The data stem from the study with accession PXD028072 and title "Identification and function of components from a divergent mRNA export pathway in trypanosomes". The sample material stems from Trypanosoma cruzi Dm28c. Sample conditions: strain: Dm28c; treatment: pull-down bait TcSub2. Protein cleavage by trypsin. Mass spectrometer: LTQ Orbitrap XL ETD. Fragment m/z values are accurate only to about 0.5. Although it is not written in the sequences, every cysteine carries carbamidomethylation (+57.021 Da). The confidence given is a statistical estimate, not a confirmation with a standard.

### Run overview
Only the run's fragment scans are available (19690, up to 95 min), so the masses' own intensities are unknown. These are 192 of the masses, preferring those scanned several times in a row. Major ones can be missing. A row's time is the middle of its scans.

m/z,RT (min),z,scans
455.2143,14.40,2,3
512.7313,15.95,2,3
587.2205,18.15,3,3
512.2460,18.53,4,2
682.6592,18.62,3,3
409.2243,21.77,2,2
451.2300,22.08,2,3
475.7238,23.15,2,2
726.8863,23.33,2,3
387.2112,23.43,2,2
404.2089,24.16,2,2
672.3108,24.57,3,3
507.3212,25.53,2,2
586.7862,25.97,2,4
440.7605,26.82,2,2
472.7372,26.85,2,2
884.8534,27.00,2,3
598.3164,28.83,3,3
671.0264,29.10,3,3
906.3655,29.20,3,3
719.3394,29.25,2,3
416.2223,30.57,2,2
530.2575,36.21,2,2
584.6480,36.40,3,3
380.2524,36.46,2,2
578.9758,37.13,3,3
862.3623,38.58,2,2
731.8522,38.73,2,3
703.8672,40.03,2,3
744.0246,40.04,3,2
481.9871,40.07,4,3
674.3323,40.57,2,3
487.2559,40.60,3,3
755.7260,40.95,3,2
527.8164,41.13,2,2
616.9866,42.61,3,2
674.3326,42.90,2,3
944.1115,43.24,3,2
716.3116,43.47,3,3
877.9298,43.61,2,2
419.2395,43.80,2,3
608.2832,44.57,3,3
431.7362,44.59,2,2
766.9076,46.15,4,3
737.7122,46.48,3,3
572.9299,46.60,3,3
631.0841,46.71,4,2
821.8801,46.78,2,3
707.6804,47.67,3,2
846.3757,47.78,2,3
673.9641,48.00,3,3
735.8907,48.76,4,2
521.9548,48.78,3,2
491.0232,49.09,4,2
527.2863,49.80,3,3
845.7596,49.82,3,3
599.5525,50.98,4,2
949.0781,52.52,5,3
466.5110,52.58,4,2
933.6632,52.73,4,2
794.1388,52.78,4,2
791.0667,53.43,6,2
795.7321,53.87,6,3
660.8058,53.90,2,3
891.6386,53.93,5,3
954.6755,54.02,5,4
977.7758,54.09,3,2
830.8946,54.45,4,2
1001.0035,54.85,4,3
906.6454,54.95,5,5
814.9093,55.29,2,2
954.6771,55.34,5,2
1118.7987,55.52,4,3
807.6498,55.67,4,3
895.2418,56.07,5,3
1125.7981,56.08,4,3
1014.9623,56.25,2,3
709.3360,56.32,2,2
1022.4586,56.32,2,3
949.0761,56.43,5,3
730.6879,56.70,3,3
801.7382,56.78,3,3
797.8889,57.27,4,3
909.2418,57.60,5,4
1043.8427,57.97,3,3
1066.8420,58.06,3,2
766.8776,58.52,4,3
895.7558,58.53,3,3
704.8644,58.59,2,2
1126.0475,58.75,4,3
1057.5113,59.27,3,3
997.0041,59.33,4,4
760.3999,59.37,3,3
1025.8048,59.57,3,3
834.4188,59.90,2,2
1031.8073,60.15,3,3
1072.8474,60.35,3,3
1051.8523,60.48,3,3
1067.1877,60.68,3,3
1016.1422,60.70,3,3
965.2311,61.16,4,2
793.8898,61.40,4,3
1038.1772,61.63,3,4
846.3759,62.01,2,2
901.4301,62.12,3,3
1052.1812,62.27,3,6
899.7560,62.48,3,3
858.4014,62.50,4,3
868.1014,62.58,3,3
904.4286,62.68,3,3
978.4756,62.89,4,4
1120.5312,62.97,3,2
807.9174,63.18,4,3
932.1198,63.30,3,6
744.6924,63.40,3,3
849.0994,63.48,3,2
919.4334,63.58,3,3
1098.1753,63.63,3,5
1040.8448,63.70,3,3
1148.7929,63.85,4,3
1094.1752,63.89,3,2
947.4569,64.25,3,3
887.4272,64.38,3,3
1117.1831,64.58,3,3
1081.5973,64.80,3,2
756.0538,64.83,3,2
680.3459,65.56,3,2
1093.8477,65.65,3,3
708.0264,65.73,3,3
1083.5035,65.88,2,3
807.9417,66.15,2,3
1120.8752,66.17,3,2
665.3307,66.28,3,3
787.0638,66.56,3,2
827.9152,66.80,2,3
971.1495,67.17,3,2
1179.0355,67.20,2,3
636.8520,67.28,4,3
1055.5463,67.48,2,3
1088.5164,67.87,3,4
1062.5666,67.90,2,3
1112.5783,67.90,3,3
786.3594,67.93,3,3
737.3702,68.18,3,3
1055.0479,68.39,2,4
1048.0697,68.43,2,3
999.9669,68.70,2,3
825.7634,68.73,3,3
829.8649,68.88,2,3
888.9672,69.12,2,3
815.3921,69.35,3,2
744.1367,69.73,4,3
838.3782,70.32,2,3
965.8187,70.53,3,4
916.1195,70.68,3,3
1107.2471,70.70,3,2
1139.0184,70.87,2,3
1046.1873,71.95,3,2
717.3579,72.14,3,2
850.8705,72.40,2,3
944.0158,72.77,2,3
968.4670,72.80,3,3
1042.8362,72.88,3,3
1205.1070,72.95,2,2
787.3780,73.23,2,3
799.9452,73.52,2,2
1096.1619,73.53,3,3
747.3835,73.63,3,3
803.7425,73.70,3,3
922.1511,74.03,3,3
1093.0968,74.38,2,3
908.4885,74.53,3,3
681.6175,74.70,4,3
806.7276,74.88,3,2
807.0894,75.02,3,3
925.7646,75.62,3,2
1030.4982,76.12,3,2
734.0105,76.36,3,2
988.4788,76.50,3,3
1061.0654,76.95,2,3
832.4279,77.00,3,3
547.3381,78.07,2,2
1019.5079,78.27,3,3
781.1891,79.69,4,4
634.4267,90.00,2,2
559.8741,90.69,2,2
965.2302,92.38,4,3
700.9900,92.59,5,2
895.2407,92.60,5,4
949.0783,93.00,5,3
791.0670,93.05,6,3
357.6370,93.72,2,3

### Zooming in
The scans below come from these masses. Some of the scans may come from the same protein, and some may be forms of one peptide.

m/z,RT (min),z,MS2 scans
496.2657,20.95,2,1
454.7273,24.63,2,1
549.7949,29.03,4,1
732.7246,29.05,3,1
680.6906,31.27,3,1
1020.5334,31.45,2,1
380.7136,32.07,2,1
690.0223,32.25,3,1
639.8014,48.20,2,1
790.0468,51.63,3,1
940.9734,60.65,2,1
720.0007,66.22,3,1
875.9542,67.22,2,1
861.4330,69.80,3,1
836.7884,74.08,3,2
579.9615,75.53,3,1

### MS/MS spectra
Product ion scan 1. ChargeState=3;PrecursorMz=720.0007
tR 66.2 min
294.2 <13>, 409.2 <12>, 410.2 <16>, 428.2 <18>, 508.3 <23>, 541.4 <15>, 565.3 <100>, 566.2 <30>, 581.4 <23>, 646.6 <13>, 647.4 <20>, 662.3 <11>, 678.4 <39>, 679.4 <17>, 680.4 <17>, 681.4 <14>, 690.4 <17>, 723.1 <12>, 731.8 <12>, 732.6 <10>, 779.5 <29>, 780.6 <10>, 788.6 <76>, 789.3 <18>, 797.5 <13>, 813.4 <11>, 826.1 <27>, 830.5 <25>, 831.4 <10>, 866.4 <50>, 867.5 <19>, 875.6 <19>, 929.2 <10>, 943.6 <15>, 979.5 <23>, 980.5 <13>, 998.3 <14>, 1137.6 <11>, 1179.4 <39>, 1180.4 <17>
Fragment assignments: 294.2 -> y2 +FK | 409.2 -> y3 +D | 508.3 -> y4 +V | 565.3 -> y5 +G | 678.4 -> y6 +I | 779.5 -> y7 +T | 866.4 -> y8 +S | 979.5 -> y9 +I | 1179.4 -> b10 | 646.6 -> b11(2+) +I | 690.4 -> b12(2+) +S | 797.5 -> b14(2+) +TI | 826.1 -> b15(2+) +G | 875.6 -> b16(2+) +V | 998.3 -> b9-H2O | 581.4 -> b10-H2O(2+) | 731.8 -> b13-H2O(2+) | 788.6 -> b14-H2O(2+) | 566.2 -> y5 iso1 | 679.4 -> y6 iso1 | 780.6 -> y7 iso1 | 867.5 -> y8 iso1 | 980.5 -> y9 iso1 | 1180.4 -> b10 iso1
What it could be:
  FADDSYTESYISTIGVDFK	very strong, 99%

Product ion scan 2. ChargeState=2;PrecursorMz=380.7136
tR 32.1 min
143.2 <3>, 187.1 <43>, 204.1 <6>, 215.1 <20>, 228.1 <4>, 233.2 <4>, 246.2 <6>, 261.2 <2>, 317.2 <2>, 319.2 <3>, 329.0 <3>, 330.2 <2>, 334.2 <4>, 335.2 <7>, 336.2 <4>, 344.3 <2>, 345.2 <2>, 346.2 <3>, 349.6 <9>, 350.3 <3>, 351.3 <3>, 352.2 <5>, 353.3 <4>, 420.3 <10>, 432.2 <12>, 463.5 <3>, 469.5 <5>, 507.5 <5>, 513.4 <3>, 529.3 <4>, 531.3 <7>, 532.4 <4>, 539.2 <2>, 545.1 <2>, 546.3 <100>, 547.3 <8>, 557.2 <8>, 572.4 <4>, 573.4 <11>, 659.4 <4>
Fragment assignments: 204.1 -> y2 +GK | 319.2 -> y3 +D | 432.2 -> y4 +L | 546.3 -> y5 +N | 659.4 -> y6 +L | 215.1 -> b2 +TL | 557.2 -> b5 +NLD | 539.2 -> b5-H2O | 187.1 -> a2 | 547.3 -> y5 iso1
What it could be:
  TLNLDGK	very strong, 99%

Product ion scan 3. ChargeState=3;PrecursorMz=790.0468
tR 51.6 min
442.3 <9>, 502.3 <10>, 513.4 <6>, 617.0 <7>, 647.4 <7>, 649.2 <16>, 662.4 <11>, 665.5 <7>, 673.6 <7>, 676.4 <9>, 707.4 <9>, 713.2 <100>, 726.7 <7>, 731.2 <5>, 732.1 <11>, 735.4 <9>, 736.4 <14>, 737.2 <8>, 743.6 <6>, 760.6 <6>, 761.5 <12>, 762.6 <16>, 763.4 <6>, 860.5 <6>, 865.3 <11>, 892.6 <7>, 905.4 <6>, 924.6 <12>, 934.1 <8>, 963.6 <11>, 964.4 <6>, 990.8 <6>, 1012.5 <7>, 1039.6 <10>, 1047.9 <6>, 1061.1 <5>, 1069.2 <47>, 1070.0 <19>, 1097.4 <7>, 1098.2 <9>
Fragment assignments: 502.3 -> y4 | 736.4 -> y6 +SF | 865.3 -> y7 +E | 1012.5 -> y8 +M[Oxidation] | 665.5 -> y11(2+) +TTD | 662.4 -> b7 | 761.5 -> b8 +V | 924.6 -> b9 +Y | 860.5 -> b16(2+) | 934.1 -> b17(2+) +F | 737.2 -> y6 iso1
What it could be:
  GAHGIIIVYDTTDM[Oxidation]ESFNNVR	very strong, 99%

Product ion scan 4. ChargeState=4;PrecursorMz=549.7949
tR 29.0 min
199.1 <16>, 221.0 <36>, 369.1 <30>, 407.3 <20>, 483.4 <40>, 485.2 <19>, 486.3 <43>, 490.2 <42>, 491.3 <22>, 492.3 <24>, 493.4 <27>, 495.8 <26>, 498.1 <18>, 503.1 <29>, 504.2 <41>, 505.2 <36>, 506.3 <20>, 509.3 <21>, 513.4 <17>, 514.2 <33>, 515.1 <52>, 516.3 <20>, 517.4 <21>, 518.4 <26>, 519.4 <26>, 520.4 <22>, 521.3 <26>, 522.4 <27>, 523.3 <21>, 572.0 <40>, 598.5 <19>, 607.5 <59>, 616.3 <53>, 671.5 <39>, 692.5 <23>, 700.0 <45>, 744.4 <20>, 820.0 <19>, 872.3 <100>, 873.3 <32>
Fragment assignments: 490.2 -> y5 | 407.3 -> y8(2+) +PLL | 572.0 -> y11(2+) +NSK | 607.5 -> y12(2+) +A | 671.5 -> y14(2+) +GA | 700.0 -> y15(2+) +G | 492.3 -> b12(2+) | 692.5 -> b16(2+) | 820.0 -> y19-H2O(2+) | 522.4 -> b5-H2O | 483.4 -> b12-H2O(2+) | 515.1 -> y17(3+) or y10(2+)
What it could be:
  RLAAQGGGSGGAANSKPLLSGGNR	strong, 90%

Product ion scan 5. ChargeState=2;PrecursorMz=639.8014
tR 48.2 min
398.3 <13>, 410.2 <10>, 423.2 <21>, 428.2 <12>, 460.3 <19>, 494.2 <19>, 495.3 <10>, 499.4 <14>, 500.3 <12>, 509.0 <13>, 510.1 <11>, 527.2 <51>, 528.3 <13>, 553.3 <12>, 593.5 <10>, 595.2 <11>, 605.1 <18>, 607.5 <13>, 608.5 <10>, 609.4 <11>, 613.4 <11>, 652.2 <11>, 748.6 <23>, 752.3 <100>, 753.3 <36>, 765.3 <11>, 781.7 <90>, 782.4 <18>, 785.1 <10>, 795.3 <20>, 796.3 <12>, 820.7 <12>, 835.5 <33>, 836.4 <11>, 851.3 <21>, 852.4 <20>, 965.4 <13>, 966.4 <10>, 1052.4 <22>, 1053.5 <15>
Fragment assignments: 423.2 -> y3 +FTR | 494.2 -> y4 +A | 752.3 -> y6 +EE | 851.3 -> y7 +V | 965.4 -> y8 +N | 1052.4 -> y9 +S | 428.2 -> b4 | 527.2 -> b5 +V | 410.2 -> b4-H2O | 528.3 -> b5 iso1 | 753.3 -> y6 iso1 | 966.4 -> y8 iso1 | 1053.5 -> y9 iso1
What it could be:
  [Delta:H(2)C(2)]-EASNVEEAFTR	strong, 85%
  something unlisted	very weak, 15%

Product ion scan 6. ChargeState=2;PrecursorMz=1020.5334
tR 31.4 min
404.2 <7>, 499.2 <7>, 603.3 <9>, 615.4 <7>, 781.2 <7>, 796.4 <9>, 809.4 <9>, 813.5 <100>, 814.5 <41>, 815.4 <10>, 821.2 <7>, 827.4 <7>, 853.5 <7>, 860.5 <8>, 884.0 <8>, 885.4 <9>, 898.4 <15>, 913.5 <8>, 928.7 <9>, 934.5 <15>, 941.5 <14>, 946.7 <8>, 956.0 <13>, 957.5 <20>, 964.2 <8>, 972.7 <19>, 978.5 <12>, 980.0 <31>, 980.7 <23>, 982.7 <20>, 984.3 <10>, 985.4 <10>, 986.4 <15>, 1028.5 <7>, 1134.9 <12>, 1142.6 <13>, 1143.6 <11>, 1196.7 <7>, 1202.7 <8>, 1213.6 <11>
Fragment assignments: 603.3 -> y6 | 813.5 -> y8 +PL | 941.5 -> y9 +K | 1028.5 -> y10 +S | 1142.6 -> y11 +N | 1213.6 -> y12 +A | 928.7 -> y21(2+) | 964.2 -> y22(2+) +A | 827.4 -> b11 | 898.4 -> b12 +A | 796.4 -> y8-NH3 | 1196.7 -> y12-NH3 | 884.0 -> y20-H2O(2+) | 809.4 -> b11-H2O | 814.5 -> y8 iso1 | 1143.6 -> y11 iso1
What it could be:
  LAAQGGGSGGAANSKPLLSGGNR	strong, 90%

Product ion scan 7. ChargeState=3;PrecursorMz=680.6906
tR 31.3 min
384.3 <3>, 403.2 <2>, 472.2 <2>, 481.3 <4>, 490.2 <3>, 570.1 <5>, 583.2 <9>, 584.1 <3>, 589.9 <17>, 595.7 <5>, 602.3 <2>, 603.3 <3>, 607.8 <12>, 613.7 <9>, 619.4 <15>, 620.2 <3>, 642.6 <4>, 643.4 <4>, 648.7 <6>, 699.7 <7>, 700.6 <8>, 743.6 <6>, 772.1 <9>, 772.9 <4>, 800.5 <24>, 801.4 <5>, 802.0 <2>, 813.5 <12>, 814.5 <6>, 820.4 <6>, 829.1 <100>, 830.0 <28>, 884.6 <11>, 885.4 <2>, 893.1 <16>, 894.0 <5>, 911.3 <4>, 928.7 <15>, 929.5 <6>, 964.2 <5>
The same neutral mass as scan 6, at another charge and at about the same time. Recurring here: scan 6's y6, y8, y21(2+) and y22(2+).
Fragment assignments: 403.2 -> y4 | 490.2 -> y5 +S | 603.3 -> y6 +L | 813.5 -> y8 +PL | 743.6 -> y16(2+) | 772.1 -> y17(2+) +G | 800.5 -> y18(2+) +G | 829.1 -> y19(2+) +G | 893.1 -> y20(2+) +Q | 928.7 -> y21(2+) +A | 619.4 -> y21(3+) | 964.2 -> y22(2+) +A | 384.3 -> b4 | 472.2 -> y5-H2O | 481.3 -> b6-NH3 | 814.5 -> y8 iso1
What it could be:
  LAAQGGGSGGAANSKPLLSGGNR	very strong, 99%

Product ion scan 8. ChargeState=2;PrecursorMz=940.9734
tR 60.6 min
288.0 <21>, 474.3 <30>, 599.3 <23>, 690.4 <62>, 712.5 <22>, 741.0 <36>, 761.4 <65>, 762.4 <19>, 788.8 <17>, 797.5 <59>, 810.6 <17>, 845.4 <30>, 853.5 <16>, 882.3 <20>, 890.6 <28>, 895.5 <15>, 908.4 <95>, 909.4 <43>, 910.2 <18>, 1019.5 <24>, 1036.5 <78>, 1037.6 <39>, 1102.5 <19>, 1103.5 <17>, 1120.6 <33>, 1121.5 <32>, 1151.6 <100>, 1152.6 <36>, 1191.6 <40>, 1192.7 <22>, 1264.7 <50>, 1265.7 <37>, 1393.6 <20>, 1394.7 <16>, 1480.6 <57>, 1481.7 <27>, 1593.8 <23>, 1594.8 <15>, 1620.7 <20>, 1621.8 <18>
Fragment assignments: 474.3 -> y4 | 690.4 -> y6 +SE | 761.4 -> y7 +A | 908.4 -> y8 +F | 1036.5 -> y9 +K | 1151.6 -> y10 +D | 1264.7 -> y11 +I | 1393.6 -> y12 +E | 1480.6 -> y13 +S | 741.0 -> y13(2+) | 1593.8 -> y14 +L | 797.5 -> y14(2+) | 890.6 -> y15(2+) +W | 288.0 -> b2 +TW | 845.4 -> b7 | 1120.6 -> b9 +KF | 1191.6 -> b10 +A | 1620.7 -> b14 | 1019.5 -> y9-NH3 | 599.3 -> b5-H2O | 712.5 -> b6-H2O | 1102.5 -> b9-H2O | 762.4 -> y7 iso1 | 909.4 -> y8 iso1 | 1037.6 -> y9 iso1 | 1152.6 -> y10 iso1 | 1192.7 -> b10 iso1 | 1265.7 -> y11 iso1 | 1394.7 -> y12 iso1 | 1481.7 -> y13 iso1 | 1594.8 -> y14 iso1 | 1621.8 -> b14 iso1
What it could be:
  TWLSEIDKFASENVNK	very strong, 99%

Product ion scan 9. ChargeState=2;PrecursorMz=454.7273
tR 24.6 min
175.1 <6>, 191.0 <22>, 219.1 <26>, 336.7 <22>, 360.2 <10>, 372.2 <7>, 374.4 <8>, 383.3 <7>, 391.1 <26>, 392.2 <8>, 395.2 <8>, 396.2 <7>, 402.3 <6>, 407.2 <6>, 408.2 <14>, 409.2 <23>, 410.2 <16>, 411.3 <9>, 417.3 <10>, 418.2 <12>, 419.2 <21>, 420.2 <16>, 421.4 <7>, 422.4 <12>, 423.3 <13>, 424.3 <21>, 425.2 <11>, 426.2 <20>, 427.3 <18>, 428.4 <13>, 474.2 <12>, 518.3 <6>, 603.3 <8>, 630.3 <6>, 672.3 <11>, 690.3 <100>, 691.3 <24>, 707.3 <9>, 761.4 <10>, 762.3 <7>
Relative to scan 8, the neutral mass is about 972.49 Da lighter. Shared peaks include scan 8's y4, y6 and y7. Shifted by that mass: scan 8's b10 to 219.1 (b2 here).
Fragment assignments: 360.2 -> y3 +VNK | 474.2 -> y4 +N | 603.3 -> y5 +E | 690.3 -> y6 +S | 761.4 -> y7 +A | 219.1 -> b2 +FA | 762.3 -> b7 | 672.3 -> y6-H2O | 372.2 -> y7-H2O(2+) | 630.3 -> b6-H2O | 191.0 -> a2 | 407.2 -> a4 | 691.3 -> y6 iso1
What it could be:
  FASENVNK	very strong, 99%

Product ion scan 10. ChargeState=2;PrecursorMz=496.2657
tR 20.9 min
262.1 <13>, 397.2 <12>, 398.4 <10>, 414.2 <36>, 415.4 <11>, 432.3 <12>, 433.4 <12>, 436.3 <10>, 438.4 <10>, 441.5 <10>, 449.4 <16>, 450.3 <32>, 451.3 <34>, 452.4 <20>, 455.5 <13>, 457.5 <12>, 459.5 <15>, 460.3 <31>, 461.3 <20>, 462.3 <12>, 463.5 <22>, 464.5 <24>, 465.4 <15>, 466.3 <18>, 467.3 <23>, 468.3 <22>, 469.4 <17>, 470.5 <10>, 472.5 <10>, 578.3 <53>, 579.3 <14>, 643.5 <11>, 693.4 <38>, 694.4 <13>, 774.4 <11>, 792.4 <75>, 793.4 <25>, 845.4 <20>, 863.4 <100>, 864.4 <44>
Fragment assignments: 578.3 -> y5 | 693.4 -> y6 +D | 792.4 -> y7 +V | 863.4 -> y8 +A | 432.3 -> y8(2+) | 414.2 -> b4 | 643.5 -> b6 +TQ | 774.4 -> b7 +M | 845.4 -> b8 +A | 460.3 -> y4-NH3 | 397.2 -> b4-NH3 | 415.4 -> b4 iso1 | 579.3 -> y5 iso1 | 694.4 -> y6 iso1 | 793.4 -> y7 iso1 | 864.4 -> y8 iso1
What it could be:
  KAVDTQMAK	very strong, 99%

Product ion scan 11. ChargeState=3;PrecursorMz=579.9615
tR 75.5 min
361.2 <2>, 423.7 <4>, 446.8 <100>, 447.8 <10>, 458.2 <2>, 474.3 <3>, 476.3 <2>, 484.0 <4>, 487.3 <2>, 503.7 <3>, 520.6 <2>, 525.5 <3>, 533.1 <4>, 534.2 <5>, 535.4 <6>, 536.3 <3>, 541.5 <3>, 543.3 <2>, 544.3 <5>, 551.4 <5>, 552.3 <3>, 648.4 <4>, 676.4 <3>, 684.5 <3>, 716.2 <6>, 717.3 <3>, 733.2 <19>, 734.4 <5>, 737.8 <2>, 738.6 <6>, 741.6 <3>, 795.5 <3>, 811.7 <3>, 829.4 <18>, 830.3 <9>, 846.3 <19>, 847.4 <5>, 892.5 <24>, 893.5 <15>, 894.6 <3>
Fragment assignments: 648.4 -> y6 | 795.5 -> y7 +F | 892.5 -> y8 +P | 446.8 -> y8(2+) | 738.6 -> y14(2+) | 676.4 -> b6 | 733.2 -> b7 +G | 846.3 -> b8 +I | 829.4 -> b8-NH3 | 734.4 -> b7 iso1 | 830.3 -> b8-NH3 iso1 | 847.4 -> b8 iso1 | 893.5 -> y8 iso1
What it could be:
  DFADNLGIPFLETSAK	very strong, 99%

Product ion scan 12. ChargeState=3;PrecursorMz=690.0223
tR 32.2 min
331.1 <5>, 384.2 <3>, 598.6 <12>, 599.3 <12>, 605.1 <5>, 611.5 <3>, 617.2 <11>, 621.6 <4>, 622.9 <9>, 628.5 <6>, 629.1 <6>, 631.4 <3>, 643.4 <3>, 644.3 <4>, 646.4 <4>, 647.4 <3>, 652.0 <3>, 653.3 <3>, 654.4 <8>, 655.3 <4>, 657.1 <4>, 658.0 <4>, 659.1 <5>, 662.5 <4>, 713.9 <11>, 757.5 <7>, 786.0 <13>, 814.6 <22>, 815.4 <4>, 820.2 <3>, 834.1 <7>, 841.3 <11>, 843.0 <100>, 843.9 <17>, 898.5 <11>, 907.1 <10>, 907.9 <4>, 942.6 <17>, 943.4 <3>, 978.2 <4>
Against scan 6, the neutral mass is about 27.99 Da heavier. The peaks in common include scan 6's b12. Moved by the same mass, divided by the ion's charge: that scan's y6 to 631.4, y8 to 841.3, y21(2+) to 942.6, y22(2+) to 978.2.
Fragment assignments: 631.4 -> y6 | 841.3 -> y8 +PL | 621.6 -> y12(2+) | 657.1 -> y13(2+) +A | 713.9 -> y15(2+) +GG | 757.5 -> y16(2+) +S | 786.0 -> y17(2+) +G | 814.6 -> y18(2+) +G | 843.0 -> y19(2+) +G | 907.1 -> y20(2+) +Q | 942.6 -> y21(2+) +A | 978.2 -> y22(2+) +A | 384.2 -> b4 | 898.5 -> b12 | 599.3 -> y20-H2O(3+) or y20-NH3(3+)
What it could be:
  LAAQGGGSGGAANSKPLLS[Formyl]GGNR	moderate, 80%
  something unlisted	very weak, 20%

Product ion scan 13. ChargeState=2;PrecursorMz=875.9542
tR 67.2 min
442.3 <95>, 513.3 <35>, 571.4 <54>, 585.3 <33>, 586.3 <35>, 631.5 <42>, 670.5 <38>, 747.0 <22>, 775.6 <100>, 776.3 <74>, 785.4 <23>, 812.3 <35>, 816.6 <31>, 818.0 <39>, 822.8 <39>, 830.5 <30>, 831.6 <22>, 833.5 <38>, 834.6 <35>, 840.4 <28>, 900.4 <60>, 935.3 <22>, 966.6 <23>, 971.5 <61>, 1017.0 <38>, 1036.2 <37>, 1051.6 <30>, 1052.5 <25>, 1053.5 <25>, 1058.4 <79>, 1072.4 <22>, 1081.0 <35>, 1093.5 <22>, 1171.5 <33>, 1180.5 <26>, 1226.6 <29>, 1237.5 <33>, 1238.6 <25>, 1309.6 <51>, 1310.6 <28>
Fragment assignments: 442.3 -> y4 | 571.4 -> y5 +E | 670.5 -> y6 +V | 785.4 -> y7 +D | 900.4 -> y8 +D | 971.5 -> y9 +A | 1058.4 -> y10 +S | 1171.5 -> y11 +L | 586.3 -> y11(2+) | 840.4 -> y15(2+) | 966.6 -> b9 | 1180.5 -> b11 +DV | 1309.6 -> b12 +E | 1053.5 -> a10 | 1310.6 -> b12 iso1
What it could be:
  AFLTFLSADDVEPAVR	very strong, 99%

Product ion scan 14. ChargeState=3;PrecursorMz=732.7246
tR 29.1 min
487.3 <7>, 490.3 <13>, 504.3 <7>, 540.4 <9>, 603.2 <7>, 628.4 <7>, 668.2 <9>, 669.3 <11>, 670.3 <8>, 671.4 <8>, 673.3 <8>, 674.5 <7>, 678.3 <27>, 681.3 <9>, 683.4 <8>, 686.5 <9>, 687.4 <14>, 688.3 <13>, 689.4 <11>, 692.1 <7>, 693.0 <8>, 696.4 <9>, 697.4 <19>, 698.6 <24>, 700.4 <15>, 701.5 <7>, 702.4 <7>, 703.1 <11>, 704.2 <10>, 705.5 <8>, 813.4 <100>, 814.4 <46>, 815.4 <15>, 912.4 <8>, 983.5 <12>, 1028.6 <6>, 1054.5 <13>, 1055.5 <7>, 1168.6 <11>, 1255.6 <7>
Relative to scan 6, the neutral mass is about 156.10 Da heavier. The peaks in common include that scan's y6, y8 and y10. Moved by the same mass: scan 6's b11 to 983.5 (b12 here), b12 to 1054.5 (b13 here).
Fragment assignments: 490.3 -> y5 | 603.2 -> y6 +L | 813.4 -> y8 +PL | 1028.6 -> y10 +SK | 540.4 -> b5 | 912.4 -> b11 | 983.5 -> b12 +A | 1054.5 -> b13 +A | 1168.6 -> b14 +N | 1255.6 -> b15 +S | 628.4 -> b15(2+) | 814.4 -> y8 iso1 | 1055.5 -> b13 iso1
What it could be:
  RLAAQGGGSGGAANSKPLLSGGNR	strong, 90%

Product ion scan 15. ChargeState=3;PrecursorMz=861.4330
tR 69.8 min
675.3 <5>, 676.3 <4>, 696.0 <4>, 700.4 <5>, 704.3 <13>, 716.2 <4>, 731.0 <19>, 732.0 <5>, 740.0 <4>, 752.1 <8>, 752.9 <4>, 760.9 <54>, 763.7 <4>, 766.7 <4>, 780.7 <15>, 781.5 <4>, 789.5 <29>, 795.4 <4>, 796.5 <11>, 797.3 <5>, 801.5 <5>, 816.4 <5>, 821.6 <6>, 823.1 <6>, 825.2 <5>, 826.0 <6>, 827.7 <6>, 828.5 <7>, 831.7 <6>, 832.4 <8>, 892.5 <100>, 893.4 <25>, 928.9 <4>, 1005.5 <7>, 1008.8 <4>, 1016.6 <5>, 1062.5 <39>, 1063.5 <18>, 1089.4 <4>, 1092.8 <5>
Fragment assignments: 795.4 -> y7 | 892.5 -> y8 +P | 1005.5 -> y9 +I | 1062.5 -> y10 +G | 704.3 -> b13(2+) | 760.9 -> b14(2+) +L | 789.5 -> b15(2+) +G | 780.7 -> b15-H2O(2+) or b15-NH3(2+) | 893.4 -> y8 iso1 | 1063.5 -> y10 iso1
What it could be:
  AVDTQMAKDFADNLGIPFLETSAK	strong, 90%

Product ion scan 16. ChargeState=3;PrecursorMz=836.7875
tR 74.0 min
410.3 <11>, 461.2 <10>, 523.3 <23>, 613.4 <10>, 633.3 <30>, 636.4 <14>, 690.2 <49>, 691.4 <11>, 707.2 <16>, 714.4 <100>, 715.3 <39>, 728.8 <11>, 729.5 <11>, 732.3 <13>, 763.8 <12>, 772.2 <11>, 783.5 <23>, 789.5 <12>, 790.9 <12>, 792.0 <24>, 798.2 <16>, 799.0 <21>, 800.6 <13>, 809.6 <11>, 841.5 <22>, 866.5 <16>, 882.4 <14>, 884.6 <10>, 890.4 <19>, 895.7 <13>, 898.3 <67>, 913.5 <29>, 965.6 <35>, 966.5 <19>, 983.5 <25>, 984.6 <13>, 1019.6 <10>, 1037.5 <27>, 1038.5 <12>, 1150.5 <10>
Fragment assignments: 714.4 -> y8 | 983.5 -> y11 +GVL | 800.6 -> b9 | 913.5 -> b10 +L | 707.2 -> b14(2+) | 763.8 -> b15(2+) +L | 792.0 -> b16(2+) +G | 841.5 -> b17(2+) +V | 898.3 -> b18(2+) +L | 715.3 -> y8 iso1 | 984.6 -> y11 iso1
What it could be:
  LLASDGSVGLPECLLGVLPGAGGTVR	weak, 60%
  something unlisted	weak, 40%

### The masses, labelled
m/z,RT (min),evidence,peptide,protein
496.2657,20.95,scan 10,KAVDTQMAK,Putative ras-related protein RAB1A (A0A2V2V7W0)
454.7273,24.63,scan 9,FASENVNK,Putative ras-related protein RAB1A (A0A2V2V7W0)
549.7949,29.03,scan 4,RLAAQGGGSGGAANSKPLLSGGNR,Putative ras-related protein RAB1A (A0A2V2V7W0)
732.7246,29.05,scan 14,RLAAQGGGSGGAANSKPLLSGGNR,Putative ras-related protein RAB1A (A0A2V2V7W0)
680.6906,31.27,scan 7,LAAQGGGSGGAANSKPLLSGGNR,Putative ras-related protein RAB1A (A0A2V2V7W0)
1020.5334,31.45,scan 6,LAAQGGGSGGAANSKPLLSGGNR,Putative ras-related protein RAB1A (A0A2V2V7W0)
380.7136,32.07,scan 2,TLNLDGK,Putative ras-related protein RAB1A (A0A2V2V7W0)
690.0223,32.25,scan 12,LAAQGGGSGGAANSKPLLS[Formyl]GGNR (uncertain),"Putative ras-related protein RAB1A (A0A2V2V7W0), if the peptide is right"
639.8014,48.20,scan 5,[Delta:H(2)C(2)]-EASNVEEAFTR,Putative ras-related protein RAB1A (A0A2V2V7W0)
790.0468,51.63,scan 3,GAHGIIIVYDTTDM[Oxidation]ESFNNVR,Putative ras-related protein RAB1A (A0A2V2V7W0)
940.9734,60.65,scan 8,TWLSEIDKFASENVNK,Putative ras-related protein RAB1A (A0A2V2V7W0)
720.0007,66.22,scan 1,FADDSYTESYISTIGVDFK,Putative ras-related protein RAB1A (A0A2V2V7W0)
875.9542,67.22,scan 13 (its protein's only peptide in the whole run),AFLTFLSADDVEPAVR,Nuclear cap binding protein (V5DLF7) (rests on one peptide)
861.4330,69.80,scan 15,AVDTQMAKDFADNLGIPFLETSAK,Putative ras-related protein RAB1A (A0A2V2V7W0)
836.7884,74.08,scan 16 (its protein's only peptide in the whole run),LLASDGSVGLPECLLGVLPGAGGTVR (uncertain),"Trifunctional enzyme alpha subunit (V5B7W6), if the peptide is right (rests on one peptide)"
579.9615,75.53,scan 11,DFADNLGIPFLETSAK,Putative ras-related protein RAB1A (A0A2V2V7W0)

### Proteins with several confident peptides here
- Scans 1, 2, 3, 4, 5, 6, 7, 8, 9, 10, 11, 14 and 15: 11 peptides of Putative ras-related protein RAB1A (C4B63_45g134, A0A2V2V7W0). These scans cover residues 28-46, 49-55, 80-116, 129-164 and 172-195 of its 206 residues. Scan 12 may belong here too.